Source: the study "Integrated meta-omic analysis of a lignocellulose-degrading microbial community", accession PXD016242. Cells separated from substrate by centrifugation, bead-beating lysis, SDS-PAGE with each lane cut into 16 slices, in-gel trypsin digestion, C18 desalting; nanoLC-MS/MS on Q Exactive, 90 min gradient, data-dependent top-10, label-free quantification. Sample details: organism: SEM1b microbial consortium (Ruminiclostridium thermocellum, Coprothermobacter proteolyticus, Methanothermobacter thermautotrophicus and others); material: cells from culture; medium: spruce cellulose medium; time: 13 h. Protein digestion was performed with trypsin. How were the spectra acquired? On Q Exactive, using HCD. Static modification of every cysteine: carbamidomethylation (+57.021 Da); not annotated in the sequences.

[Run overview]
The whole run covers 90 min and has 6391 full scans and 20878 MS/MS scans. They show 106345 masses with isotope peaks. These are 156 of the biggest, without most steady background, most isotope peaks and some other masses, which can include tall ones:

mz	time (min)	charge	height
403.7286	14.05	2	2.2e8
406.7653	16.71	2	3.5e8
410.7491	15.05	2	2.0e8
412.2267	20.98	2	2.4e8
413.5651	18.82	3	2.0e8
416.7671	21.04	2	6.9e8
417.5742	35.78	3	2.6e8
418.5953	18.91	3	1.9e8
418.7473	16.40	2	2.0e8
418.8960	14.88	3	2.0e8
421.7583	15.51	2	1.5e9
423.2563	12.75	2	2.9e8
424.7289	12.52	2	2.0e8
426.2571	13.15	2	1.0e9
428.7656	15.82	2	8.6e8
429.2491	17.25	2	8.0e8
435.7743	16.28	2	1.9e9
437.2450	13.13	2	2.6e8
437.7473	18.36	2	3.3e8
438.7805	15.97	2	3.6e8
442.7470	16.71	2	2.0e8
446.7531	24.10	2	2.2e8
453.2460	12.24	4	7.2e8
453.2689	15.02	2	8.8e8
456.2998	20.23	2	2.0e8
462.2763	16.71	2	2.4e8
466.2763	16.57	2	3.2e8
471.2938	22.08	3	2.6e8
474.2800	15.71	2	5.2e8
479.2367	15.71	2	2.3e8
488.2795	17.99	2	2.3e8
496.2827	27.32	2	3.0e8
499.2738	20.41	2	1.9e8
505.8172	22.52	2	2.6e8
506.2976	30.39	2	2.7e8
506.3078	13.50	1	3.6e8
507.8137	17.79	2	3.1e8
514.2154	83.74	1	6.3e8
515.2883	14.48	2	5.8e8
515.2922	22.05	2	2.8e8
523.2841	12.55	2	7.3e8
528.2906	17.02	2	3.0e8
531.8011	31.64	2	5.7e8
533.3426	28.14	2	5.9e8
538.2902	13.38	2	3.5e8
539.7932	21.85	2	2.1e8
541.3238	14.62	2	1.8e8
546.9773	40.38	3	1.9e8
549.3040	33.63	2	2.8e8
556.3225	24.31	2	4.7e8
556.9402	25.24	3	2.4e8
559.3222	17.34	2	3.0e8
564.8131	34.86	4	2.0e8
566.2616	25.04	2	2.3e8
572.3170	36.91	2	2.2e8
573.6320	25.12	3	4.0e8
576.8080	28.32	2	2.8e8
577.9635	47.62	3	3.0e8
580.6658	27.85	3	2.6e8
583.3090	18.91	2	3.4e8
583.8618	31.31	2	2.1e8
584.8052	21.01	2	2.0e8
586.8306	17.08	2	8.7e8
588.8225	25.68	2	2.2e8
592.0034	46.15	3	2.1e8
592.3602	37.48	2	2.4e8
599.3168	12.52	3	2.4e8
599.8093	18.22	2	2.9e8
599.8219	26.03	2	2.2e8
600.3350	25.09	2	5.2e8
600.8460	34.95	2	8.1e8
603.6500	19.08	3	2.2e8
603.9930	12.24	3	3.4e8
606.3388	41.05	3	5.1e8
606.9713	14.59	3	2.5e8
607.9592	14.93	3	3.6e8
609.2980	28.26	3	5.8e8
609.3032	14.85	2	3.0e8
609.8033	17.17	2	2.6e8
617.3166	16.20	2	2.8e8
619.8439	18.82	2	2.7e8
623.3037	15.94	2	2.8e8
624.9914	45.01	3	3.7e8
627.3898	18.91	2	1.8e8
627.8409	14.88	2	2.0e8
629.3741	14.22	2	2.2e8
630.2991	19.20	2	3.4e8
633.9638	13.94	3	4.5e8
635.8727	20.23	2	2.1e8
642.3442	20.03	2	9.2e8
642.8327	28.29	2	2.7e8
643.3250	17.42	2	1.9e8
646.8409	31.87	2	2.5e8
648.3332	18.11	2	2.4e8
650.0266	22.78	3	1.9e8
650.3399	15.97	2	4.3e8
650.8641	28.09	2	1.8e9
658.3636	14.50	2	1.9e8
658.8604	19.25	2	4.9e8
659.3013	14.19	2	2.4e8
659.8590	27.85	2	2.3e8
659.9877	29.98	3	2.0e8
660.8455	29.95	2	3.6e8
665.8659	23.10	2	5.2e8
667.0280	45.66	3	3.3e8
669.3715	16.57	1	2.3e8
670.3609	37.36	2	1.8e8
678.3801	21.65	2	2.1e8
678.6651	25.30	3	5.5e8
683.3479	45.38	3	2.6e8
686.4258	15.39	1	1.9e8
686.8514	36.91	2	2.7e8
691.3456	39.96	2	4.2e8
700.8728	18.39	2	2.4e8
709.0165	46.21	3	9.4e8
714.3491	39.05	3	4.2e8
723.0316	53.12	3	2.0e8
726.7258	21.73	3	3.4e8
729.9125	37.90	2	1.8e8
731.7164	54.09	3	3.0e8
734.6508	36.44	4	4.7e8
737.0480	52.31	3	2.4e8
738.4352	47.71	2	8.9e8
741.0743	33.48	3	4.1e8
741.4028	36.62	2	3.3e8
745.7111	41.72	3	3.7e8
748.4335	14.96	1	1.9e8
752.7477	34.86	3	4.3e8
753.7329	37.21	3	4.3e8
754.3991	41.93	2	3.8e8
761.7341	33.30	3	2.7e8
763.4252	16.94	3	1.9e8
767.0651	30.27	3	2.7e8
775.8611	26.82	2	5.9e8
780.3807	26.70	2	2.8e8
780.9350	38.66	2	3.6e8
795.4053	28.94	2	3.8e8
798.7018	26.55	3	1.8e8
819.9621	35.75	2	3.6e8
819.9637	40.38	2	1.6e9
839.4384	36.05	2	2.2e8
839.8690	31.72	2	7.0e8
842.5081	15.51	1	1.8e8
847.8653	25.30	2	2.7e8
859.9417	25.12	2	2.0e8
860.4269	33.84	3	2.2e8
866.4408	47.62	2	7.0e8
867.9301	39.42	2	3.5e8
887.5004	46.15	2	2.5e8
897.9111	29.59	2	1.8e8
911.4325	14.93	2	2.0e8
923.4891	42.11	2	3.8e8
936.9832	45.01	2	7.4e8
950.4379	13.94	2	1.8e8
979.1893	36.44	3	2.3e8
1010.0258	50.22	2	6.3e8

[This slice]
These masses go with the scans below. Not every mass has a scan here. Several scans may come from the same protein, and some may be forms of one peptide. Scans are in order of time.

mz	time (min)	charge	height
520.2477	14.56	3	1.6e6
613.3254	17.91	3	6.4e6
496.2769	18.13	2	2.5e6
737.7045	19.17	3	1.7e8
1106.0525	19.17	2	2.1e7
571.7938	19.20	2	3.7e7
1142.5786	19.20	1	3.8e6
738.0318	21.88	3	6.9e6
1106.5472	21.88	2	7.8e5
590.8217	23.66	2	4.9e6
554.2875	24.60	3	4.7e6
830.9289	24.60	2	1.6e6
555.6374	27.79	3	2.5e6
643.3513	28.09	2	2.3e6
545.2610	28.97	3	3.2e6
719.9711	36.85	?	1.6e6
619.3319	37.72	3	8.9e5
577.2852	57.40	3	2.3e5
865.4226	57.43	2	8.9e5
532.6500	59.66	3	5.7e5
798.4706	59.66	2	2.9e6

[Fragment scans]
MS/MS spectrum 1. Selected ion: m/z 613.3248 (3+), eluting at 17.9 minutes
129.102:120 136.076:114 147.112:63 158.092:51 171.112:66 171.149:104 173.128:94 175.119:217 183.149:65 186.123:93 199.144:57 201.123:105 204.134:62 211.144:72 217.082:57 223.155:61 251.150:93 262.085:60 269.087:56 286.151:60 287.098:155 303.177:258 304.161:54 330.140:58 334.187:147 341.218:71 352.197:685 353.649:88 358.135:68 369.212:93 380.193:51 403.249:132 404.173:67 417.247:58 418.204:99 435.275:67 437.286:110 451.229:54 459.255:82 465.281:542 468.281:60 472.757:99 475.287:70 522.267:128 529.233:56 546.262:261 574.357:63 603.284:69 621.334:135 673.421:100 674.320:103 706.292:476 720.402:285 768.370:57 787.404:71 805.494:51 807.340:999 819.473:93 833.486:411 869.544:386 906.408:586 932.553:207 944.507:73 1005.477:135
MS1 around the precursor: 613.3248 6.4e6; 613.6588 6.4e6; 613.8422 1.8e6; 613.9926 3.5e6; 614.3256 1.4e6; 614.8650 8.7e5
Fragment ions: 175.119 y1 +R; 304.161 y2 +E; 418.204 y3 +N; 546.262 y4 +Q; 706.292 y5 +C; 353.649 y5^2+; 807.340 y6 +T; 404.173 y6^2+; 906.408 y7 +V; 1005.477 y8 +V; 352.197 b3 +LTH; 465.281 b4 +I; 720.402 b7 +PTG; 833.486 b8 +I; 417.247 b8^2+; 932.553 b9 +V; 158.092 y1-17; 286.151 y2-18; 529.233 y4-17; 334.187 b3-18; 437.286 a4; 805.494 a8; 171.112 int GI; 171.149 int VV-28; 173.128 int VT-28; 183.149 int IP-28; 199.144 int VV; 201.123 int VT; 211.144 int IP; 223.155 int HI-28; 251.150 int HI; 262.085 int TC; 369.212 int IPTG; 468.281 int PTGIV
Proposed sequence: LTHIPTGIVVTCQNER, probability 0.99
Protein: Peptide chain release factor 2 (prfB, L7VLT0, Thermoclostridium stercorarium)

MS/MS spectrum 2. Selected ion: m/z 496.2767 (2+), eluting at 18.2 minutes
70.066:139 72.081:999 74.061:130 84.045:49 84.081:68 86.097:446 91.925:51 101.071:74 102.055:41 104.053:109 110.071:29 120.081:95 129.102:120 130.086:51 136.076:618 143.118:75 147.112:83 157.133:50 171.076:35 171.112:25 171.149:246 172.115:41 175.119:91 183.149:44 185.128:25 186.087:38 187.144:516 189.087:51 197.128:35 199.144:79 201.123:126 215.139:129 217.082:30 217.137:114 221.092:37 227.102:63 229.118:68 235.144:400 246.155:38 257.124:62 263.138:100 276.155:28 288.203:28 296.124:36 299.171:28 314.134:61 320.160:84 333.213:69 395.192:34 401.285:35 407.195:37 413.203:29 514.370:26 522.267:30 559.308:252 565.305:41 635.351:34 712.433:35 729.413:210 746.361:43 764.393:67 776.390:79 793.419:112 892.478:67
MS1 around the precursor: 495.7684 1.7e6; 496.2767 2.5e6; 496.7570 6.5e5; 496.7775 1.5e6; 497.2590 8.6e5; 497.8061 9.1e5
Fragment ions: 147.112 y1 +K; 333.213 y3 +SV; 559.308 y5 +PE; 729.413 y7 +GL; 892.478 y8 +Y; 263.138 b2 +VY; 320.160 b3 +G; 129.102 y1-18; 130.086 y1-17; 235.144 a2; 143.118 int GL-28; 171.112 int GL; 189.087 int ES-28; 217.082 int ES; 221.092 int YG; 227.102 int PE; 296.124 int PES-18; 314.134 int PES; 413.203 int PESV; 70.066 imm(P); 72.081 imm(V); 84.045 imm(E-18); 84.081 imm(K-17); 86.097 imm(L/I); 102.055 imm(E); 136.076 imm(Y)
Proposed sequence: VYGLPESVK, probability 0.99
Protein: Maltose ABC transporter, periplasmic maltose-binding protein (COPRO5265_0069, B5Y6P4, Coprothermobacter proteolyticus)

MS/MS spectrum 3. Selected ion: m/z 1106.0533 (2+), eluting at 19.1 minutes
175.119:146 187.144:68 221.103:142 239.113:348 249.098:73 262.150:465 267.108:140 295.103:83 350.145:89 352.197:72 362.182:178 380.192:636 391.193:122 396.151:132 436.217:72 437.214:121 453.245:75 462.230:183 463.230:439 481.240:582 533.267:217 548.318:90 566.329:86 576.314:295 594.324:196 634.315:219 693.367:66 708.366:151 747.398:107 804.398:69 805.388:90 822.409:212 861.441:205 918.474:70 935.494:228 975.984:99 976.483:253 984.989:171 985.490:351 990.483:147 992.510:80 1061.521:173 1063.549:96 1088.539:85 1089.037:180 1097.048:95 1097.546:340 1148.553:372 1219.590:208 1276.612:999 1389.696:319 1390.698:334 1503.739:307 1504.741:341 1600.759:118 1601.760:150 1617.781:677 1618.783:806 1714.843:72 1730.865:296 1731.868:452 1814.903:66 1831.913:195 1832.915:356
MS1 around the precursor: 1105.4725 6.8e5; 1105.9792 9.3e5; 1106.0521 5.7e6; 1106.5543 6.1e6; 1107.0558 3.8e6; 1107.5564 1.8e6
Fragment ions: 175.119 y1 +R; 262.150 y2 +S; 391.193 y3 +E; 462.230 y4 +A; 533.267 y5 +A; 634.315 y6 +T; 747.398 y7 +L; 861.441 y8 +N; 990.483 y9 +E; 1061.521 y10 +A; 1148.553 y11 +S; 1219.590 y12 +A; 1276.612 y13 +G; 1389.696 y14 +L; 1503.739 y15 +N; 1617.781 y16 +N; 1730.865 y17 +I; 1831.913 y18 +T; 984.989 y19^2+ +H; 380.192 b3 +LEH; 481.240 b4 +T; 594.324 b5 +I; 708.366 b6 +N; 822.409 b7 +N; 935.494 b8 +L; 992.510 b9 +G; 1063.549 b10 +A; 1600.759 y16-17; 975.984 y19-18^2+; 976.483 y19-17^2+; 362.182 b3-18; 463.230 b4-18; 576.314 b5-18; 804.398 b7-18; 805.388 b7-17; 918.474 b8-17; 1731.868 b17-18; 352.197 a3; 453.245 a4; 566.329 a5; 1097.048 precursor-18^2+; 1097.546 precursor-17^2+; 221.103 int HT-18; 239.113 int HT; 249.098 int EH-18; 267.108 int EH; 985.490 y19^2+ M+1; 1390.698 y14 M+1; 1504.741 y15 M+1; 1601.760 y16-17 M+1; 1618.783 y16 M+1; 1832.915 y18 M+1
Proposed sequence: LEHTINNLGASAENLTAAESR, probability 0.99
Protein: Flagellin (fla, L7VMT1, Thermoclostridium stercorarium)

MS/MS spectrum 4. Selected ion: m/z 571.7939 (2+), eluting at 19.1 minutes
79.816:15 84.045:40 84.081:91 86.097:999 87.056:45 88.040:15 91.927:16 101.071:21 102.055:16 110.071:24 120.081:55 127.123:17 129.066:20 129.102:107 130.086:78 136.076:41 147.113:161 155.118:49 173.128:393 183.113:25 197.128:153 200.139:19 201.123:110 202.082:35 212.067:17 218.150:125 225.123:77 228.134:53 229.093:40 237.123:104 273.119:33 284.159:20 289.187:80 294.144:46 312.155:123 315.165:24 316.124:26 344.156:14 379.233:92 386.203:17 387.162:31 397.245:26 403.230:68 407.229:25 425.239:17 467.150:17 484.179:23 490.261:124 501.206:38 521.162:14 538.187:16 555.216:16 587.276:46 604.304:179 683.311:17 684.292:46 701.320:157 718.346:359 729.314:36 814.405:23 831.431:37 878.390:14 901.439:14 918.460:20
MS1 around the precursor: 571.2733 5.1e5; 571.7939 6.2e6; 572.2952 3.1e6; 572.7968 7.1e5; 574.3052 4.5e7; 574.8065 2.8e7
Fragment ions: 147.113 y1 +K; 218.150 y2 +A; 289.187 y3 +A; 403.230 y4 +N; 490.261 y5 +S; 604.304 y6 +N; 718.346 y7 +N; 831.431 y8 +L; 918.460 y9 +S; 225.123 b2 +[Gln->pyro-Glu]-QL; 312.155 b3 +S; 425.239 b4 +L; 129.102 y1-18; 130.086 y1-17; 200.139 y2-18; 201.123 y2-17; 386.203 y4-17; 237.123 y5-17^2+; 587.276 y6-17; 701.320 y7-17; 814.405 y8-17; 901.439 y9-17; 294.144 b3-18; 407.229 b4-18; 84.045 a1; 197.128 a2; 284.159 a3; 397.245 a4; 202.082 int NS; 228.134 int LN; 229.093 int NN; 273.119 int SNA; 315.165 int SLN; 316.124 int NNS; 344.156 int SNAA; 387.162 int NSNA; 84.081 imm(K-17); 86.097 imm(L/I); 87.056 imm(N); 101.071 imm(Q)
Proposed sequence: [Gln->pyro-Glu]-QLSLNNSNAAK, probability 0.99
Protein: Flagellin (fla, L7VMT1, Thermoclostridium stercorarium)

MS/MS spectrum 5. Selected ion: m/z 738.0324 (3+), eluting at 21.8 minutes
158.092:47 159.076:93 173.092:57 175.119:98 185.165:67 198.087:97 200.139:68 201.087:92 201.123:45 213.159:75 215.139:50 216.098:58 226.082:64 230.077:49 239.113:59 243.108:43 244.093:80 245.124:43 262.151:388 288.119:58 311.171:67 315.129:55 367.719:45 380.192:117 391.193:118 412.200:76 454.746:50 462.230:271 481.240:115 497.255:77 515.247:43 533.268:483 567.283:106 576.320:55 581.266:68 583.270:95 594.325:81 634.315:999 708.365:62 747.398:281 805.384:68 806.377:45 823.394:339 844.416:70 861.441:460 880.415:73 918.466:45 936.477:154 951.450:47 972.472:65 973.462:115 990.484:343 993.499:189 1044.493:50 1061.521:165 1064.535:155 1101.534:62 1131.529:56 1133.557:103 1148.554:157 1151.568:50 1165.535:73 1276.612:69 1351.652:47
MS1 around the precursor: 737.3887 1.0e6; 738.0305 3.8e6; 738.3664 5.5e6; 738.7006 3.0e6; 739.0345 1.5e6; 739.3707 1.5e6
Relative to scan 3, the neutral mass is about 0.98 Da heavier. Recurring here: scan 3's y5, y6, y7, y8, y9, y10, y11 and y13. Moved by the same mass: that scan's b7 to 823.394, b8 to 936.477, b9 to 993.499, b10 to 1064.535.
Fragment ions: 175.119 y1 +R; 262.151 y2 +S; 391.193 y3 +E; 462.230 y4 +A; 533.268 y5 +A; 634.315 y6 +T; 747.398 y7 +L; 861.441 y8 +N; 990.484 y9 +E; 1061.521 y10 +A; 1148.554 y11 +S; 1276.612 y13 +GA; 380.192 b3 +LEH; 481.240 b4 +T; 594.325 b5 +I; 708.365 b6 +N; 823.394 b7 +N[Deamidated]; 412.200 b7^2+; 936.477 b8 +L; 993.499 b9 +G; 497.255 b9^2+; 1064.535 b10 +A; 1151.568 b11 +S; 1351.652 b13 +AE; 158.092 y1-17; 245.124 y2-17; 844.416 y8-17; 972.472 y9-18; 973.462 y9-17; 1044.493 y10-17; 1131.529 y11-17; 805.384 b7-18; 918.466 b8-18; 1133.557 b11-18; 567.283 b11-18^2+; 215.139 a2; 159.076 int AS; 173.092 int TA; 198.087 int GAS-18; 201.087 int AE; 216.098 int GAS; 226.082 int EN-18; 230.077 int NN[Deamidated]; 239.113 int HT; 244.093 int EN; 288.119 int SAE; 315.129 int AEN
Proposed sequence: LEHTINN[Deamidated]LGASAENLTAAESR, probability 0.95
Protein: Flagellin (fla, L7VMT1, Thermoclostridium stercorarium)

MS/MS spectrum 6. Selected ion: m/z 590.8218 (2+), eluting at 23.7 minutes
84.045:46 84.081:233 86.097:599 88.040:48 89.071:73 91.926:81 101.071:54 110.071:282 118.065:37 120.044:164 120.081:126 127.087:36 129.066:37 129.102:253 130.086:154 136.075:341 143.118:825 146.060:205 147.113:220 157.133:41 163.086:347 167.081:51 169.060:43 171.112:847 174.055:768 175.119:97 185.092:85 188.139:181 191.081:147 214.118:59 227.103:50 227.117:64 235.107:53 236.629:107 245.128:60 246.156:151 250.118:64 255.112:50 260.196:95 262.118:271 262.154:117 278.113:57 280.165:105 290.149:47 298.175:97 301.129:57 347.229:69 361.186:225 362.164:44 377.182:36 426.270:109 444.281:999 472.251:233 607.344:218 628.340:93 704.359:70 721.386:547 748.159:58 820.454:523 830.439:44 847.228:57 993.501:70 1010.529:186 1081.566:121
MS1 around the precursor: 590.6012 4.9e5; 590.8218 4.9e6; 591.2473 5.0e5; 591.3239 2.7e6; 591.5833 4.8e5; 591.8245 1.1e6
Fragment ions: no ion series assigned
Proposed sequence: unidentified

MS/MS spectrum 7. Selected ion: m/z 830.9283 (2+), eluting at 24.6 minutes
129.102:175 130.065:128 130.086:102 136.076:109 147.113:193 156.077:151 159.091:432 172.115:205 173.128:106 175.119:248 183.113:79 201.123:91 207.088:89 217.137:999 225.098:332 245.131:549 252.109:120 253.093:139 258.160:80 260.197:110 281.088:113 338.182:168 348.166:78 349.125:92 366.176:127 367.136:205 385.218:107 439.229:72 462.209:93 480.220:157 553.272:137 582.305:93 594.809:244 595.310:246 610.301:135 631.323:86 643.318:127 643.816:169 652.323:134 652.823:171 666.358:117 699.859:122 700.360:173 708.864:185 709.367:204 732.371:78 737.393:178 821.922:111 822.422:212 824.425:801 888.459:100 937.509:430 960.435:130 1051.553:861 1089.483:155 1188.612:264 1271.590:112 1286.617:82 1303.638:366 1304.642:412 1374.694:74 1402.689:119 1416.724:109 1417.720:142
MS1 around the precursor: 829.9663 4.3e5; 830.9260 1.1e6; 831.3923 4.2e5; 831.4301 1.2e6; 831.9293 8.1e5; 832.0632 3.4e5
Fragment ions: 175.119 y1 +R; 338.182 y2 +Y; 439.229 y3 +T; 553.272 y4 +N; 666.358 y5 +L; 737.393 y6 +A; 824.425 y7 +S; 937.509 y8 +I; 1051.553 y9 +N; 1188.612 y10 +H; 594.809 y10^2+; 1303.638 y11 +N[Deamidated]; 652.323 y11^2+; 1416.724 y12 +I; 708.864 y12^2+; 245.131 b2 +MI; 610.301 b5 +IN[Deamidated]H; 1286.617 y11-17; 643.318 y11-18^2+; 699.859 y12-18^2+; 217.137 a2; 582.305 a5; 821.922 precursor-18^2+; 173.128 int IS-28; 183.113 int IS-18; 201.123 int IS; 225.098 int N[Deamidated]H-28; 252.109 int HN; 253.093 int N[Deamidated]H; 366.176 int IN[Deamidated]H; 367.136 int N[Deamidated]HN; 480.220 int IN[Deamidated]HN; 136.076 imm(Y); 595.310 y10^2+ M+1; 643.816 y11-18^2+ M+1; 652.823 y11^2+ M+1; 700.360 y12-18^2+ M+1; 709.367 y12^2+ M+1; 822.422 precursor-18^2+ M+1; 1304.642 y11 M+1; 1417.720 y12 M+1
Proposed sequence: MIIN[Deamidated]HNISALNTYR, probability 0.99
Protein: Flagellin (fla, L7VMT1, Thermoclostridium stercorarium)

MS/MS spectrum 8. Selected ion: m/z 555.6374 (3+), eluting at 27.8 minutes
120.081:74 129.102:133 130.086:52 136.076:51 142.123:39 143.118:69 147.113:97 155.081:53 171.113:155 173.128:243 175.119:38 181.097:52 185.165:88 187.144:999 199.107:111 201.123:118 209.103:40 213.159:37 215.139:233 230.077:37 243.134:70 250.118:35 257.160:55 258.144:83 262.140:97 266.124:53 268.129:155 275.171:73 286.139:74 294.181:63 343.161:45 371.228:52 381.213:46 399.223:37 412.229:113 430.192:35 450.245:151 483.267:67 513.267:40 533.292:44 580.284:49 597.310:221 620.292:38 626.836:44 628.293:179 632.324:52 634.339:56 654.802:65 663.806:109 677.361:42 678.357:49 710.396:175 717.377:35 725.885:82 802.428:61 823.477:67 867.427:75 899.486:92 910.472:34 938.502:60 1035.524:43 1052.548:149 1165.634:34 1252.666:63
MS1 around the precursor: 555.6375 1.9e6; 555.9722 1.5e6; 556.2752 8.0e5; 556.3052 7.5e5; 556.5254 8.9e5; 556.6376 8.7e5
Fragment ions: 147.113 y1 +K; 275.171 y2 +Q; 412.229 y3 +H; 483.267 y4 +A; 597.310 y5 +N; 710.396 y6 +L; 823.477 y7 +L; 938.502 y8 +D; 1052.548 y9 +N; 1165.634 y10 +I; 1252.666 y11 +S; 626.836 y11^2+; 677.361 y12^2+ +T; 725.885 y13^2+ +P; 215.139 b2 +TL; 129.102 y1-18; 130.086 y1-17; 257.160 y2-18; 258.144 y2-17; 580.284 y5-17; 1035.524 y9-17; 717.377 y13-17^2+; 294.181 b3-18; 187.144 a2; 171.113 int PT-28; 173.128 int SI-28; 181.097 int PT-18; 199.107 int PT; 201.123 int SI; 209.103 int AH; 230.077 int ND; 266.124 int HQ; 268.129 int PTS-18; 286.139 int PTS; 343.161 int IND; 399.223 int LPTS; 430.192 int SIND; 513.267 int PTSIN; 628.293 int PTSIND
Proposed sequence: TLPTSINDLLNAHQK, probability 0.99
Protein: Maltose ABC transporter, periplasmic maltose-binding protein (COPRO5265_0069, B5Y6P4, Coprothermobacter proteolyticus)

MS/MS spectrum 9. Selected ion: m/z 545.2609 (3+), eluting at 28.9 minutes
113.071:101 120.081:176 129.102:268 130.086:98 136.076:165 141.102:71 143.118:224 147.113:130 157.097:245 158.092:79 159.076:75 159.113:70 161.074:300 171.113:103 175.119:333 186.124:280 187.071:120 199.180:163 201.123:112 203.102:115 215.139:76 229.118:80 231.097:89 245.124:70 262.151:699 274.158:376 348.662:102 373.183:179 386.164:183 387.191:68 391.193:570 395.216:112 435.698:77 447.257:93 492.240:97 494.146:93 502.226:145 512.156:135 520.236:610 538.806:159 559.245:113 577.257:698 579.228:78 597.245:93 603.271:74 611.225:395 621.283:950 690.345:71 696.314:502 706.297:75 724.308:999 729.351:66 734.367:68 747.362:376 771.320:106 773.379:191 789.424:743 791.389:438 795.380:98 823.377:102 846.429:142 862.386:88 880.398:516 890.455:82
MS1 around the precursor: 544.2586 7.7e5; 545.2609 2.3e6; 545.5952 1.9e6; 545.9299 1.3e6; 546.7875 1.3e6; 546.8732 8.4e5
Fragment ions: no ion series assigned
Proposed sequence: no reliable match

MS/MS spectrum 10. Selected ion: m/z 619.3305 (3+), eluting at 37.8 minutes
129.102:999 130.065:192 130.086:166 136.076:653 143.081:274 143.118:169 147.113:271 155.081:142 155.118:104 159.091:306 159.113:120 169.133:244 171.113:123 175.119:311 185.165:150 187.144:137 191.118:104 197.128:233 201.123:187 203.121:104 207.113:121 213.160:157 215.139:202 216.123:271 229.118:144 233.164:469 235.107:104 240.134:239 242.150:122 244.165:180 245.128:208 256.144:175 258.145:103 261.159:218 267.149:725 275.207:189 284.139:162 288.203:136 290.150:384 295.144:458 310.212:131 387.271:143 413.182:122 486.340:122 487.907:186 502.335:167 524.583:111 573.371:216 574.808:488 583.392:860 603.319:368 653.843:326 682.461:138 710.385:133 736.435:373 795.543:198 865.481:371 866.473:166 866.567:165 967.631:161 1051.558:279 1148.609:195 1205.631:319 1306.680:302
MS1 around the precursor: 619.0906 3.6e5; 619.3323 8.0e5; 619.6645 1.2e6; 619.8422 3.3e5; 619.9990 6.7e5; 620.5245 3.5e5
Fragment ions: 147.113 y1 +K; 275.207 y2 +K; 502.335 y4 +NL; 573.371 y5 +A; 736.435 y6 +Y; 865.481 y7 +E; 1051.558 y8 +W; 1148.609 y9 +P; 574.808 y9^2+; 1205.631 y10 +G; 603.319 y10^2+; 1306.680 y11 +T; 653.843 y11^2+; 710.385 y12^2+ +I; 143.081 b2 +AA; 290.150 b3 +F; 129.102 y1-18; 130.086 y1-17; 413.182 int PWE; 136.076 imm(Y); 159.091 imm(W)
Proposed sequence: AAFFITGPWEYANLKK, probability 0.99
Protein: Maltose ABC transporter, periplasmic maltose-binding protein (COPRO5265_0069, B5Y6P4, Coprothermobacter proteolyticus)

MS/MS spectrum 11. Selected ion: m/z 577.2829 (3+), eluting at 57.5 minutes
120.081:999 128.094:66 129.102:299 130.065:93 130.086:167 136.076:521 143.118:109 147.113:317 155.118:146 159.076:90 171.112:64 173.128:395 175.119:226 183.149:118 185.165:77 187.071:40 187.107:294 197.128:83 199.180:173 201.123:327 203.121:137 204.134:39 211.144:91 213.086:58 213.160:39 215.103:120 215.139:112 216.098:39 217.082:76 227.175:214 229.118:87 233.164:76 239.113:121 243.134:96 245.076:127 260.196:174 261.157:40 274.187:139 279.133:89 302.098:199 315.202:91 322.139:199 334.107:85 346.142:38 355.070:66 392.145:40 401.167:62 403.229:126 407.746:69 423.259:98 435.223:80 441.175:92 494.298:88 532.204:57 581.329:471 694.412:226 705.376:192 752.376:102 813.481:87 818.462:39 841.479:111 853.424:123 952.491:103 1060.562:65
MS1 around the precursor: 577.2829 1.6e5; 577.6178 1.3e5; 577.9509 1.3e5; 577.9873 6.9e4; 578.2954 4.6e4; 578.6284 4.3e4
Fragment ions: 147.113 y1 +K; 260.196 y2 +L; 423.259 y3 +Y; 494.298 y4 +A; 581.329 y5 +S; 694.412 y6 +I; 841.479 y7 +F; 346.142 b3 +VMD; 532.204 b5 +GE; 129.102 y1-18; 130.086 y1-17; 203.121 a2; 302.098 int DGE; 322.139 int SAY; 392.145 int DEF; 435.223 int ISAY; 120.081 imm(F); 136.076 imm(Y)
Proposed sequence: VMDGEIDEFISAYLK, probability 0.99
Protein: Peptide chain release factor 2 (prfB, L7VLT0, Thermoclostridium stercorarium)

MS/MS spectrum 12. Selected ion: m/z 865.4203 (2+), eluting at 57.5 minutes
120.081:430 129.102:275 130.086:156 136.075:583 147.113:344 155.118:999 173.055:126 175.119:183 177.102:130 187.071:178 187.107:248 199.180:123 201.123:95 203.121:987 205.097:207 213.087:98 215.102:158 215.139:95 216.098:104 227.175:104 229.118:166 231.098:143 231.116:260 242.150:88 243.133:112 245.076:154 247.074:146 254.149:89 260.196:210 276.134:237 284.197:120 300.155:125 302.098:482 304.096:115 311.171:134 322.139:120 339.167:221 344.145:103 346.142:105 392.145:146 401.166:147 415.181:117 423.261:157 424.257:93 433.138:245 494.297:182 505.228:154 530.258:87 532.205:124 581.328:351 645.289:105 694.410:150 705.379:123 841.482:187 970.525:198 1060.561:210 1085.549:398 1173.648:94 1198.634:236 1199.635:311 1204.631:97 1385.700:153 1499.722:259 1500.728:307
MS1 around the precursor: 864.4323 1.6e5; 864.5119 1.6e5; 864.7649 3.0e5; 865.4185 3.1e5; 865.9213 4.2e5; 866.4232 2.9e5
The same neutral mass as scan 11, at another charge and at about the same time. Recurring here: that scan's b5, y1, y2, y3, y4, y5, y6 and y7.
Fragment ions: 147.113 y1 +K; 260.196 y2 +L; 423.261 y3 +Y; 494.297 y4 +A; 581.328 y5 +S; 694.410 y6 +I; 841.482 y7 +F; 970.525 y8 +E; 1085.549 y9 +D; 1198.634 y10 +I; 1499.722 y13 +DGE; 231.116 b2 +VM; 346.142 b3 +D; 532.205 b5 +GE; 645.289 b6 +I; 129.102 y1-18; 130.086 y1-17; 203.121 a2; 173.055 int DG; 187.071 int GE; 201.123 int IS; 215.139 int EI-28; 229.118 int ID; 243.133 int EI; 245.076 int DE; 247.074 int MD; 300.155 int GEI; 302.098 int DGE; 304.096 int MDG; 322.139 int SAY; 392.145 int DEF; 415.181 int DGEI; 433.138 int MDGE; 505.228 int IDEF; 120.081 imm(F); 136.075 imm(Y); 1199.635 y10 M+1; 1500.728 y13 M+1
Proposed sequence: VMDGEIDEFISAYLK, probability 0.99
Protein: Peptide chain release factor 2 (prfB, L7VLT0, Thermoclostridium stercorarium)

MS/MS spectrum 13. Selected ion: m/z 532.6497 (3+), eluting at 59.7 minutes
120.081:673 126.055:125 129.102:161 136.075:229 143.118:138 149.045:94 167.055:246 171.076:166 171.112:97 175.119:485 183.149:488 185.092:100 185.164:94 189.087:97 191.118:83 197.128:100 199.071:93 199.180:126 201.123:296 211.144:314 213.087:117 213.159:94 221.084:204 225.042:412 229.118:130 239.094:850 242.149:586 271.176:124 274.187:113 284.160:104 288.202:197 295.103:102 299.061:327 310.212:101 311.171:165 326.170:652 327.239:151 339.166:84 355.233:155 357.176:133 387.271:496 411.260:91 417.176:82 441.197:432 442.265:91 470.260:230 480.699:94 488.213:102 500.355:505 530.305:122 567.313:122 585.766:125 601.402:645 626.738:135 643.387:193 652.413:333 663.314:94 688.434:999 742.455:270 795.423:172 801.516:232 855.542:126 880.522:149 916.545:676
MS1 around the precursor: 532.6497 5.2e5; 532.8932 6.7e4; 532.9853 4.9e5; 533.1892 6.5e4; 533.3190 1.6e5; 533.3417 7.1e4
Fragment ions: 175.119 y1 +R; 288.202 y2 +L; 387.271 y3 +V; 500.355 y4 +L; 916.545 y8; 242.149 b3 +AGL; 355.233 b4 +I; 470.260 b5 +D; 567.313 b6 +P; 271.176 y2-17; 327.239 a4; 442.265 a5; 326.170 int IDP; 411.260 int PISI
Proposed sequence: AGLIDPISISELVLR, probability 0.99
Protein: Maltose ABC transporter, periplasmic maltose-binding protein (COPRO5265_0069, B5Y6P4, Coprothermobacter proteolyticus)

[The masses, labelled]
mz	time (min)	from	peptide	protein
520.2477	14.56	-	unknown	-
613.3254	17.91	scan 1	LTHIPTGIVVTCQNER	prfB
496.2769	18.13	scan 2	VYGLPESVK	Maltose ABC transporter, periplasmic maltose-binding protein (B5Y6P4)
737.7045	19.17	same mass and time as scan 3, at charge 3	LEHTINNLGASAENLTAAESR	fla
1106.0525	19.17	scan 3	LEHTINNLGASAENLTAAESR	fla
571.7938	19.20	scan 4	[Gln->pyro-Glu]-QLSLNNSNAAK	fla
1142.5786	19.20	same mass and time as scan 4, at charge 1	[Gln->pyro-Glu]-QLSLNNSNAAK	fla
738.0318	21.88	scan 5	LEHTINN[Deamidated]LGASAENLTAAESR	fla
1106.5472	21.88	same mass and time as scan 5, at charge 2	LEHTINN[Deamidated]LGASAENLTAAESR	fla
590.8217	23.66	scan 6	unknown	-
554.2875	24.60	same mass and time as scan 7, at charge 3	MIIN[Deamidated]HNISALNTYR	fla
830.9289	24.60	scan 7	MIIN[Deamidated]HNISALNTYR	fla
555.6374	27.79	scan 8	TLPTSINDLLNAHQK	Maltose ABC transporter, periplasmic maltose-binding protein (B5Y6P4)
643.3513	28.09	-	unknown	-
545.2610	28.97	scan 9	unknown	-
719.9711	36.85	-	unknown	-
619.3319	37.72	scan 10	AAFFITGPWEYANLKK	Maltose ABC transporter, periplasmic maltose-binding protein (B5Y6P4)
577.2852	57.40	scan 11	VMDGEIDEFISAYLK	prfB
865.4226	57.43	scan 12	VMDGEIDEFISAYLK	prfB
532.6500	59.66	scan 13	AGLIDPISISELVLR	Maltose ABC transporter, periplasmic maltose-binding protein (B5Y6P4)
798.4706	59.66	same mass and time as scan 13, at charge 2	AGLIDPISISELVLR	Maltose ABC transporter, periplasmic maltose-binding protein (B5Y6P4)

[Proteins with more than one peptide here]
- Scans 1, 11 and 12: 2 peptides of Peptide chain release factor 2 (prfB, L7VLT0, Thermoclostridium stercorarium). These scans cover residues 234-249 and 320-334 of its 339 residues.
- Scans 2, 8, 10 and 13: 4 peptides of Maltose ABC transporter, periplasmic maltose-binding protein (COPRO5265_0069, B5Y6P4, Coprothermobacter proteolyticus). These scans cover residues 237-251, 268-276, 289-303 and 385-400 of its 540 residues.
- Scans 3, 4, 5 and 7: 3 peptides of Flagellin (fla, L7VMT1, Thermoclostridium stercorarium). These scans cover residues 1-25 and 352-372 of its 414 residues.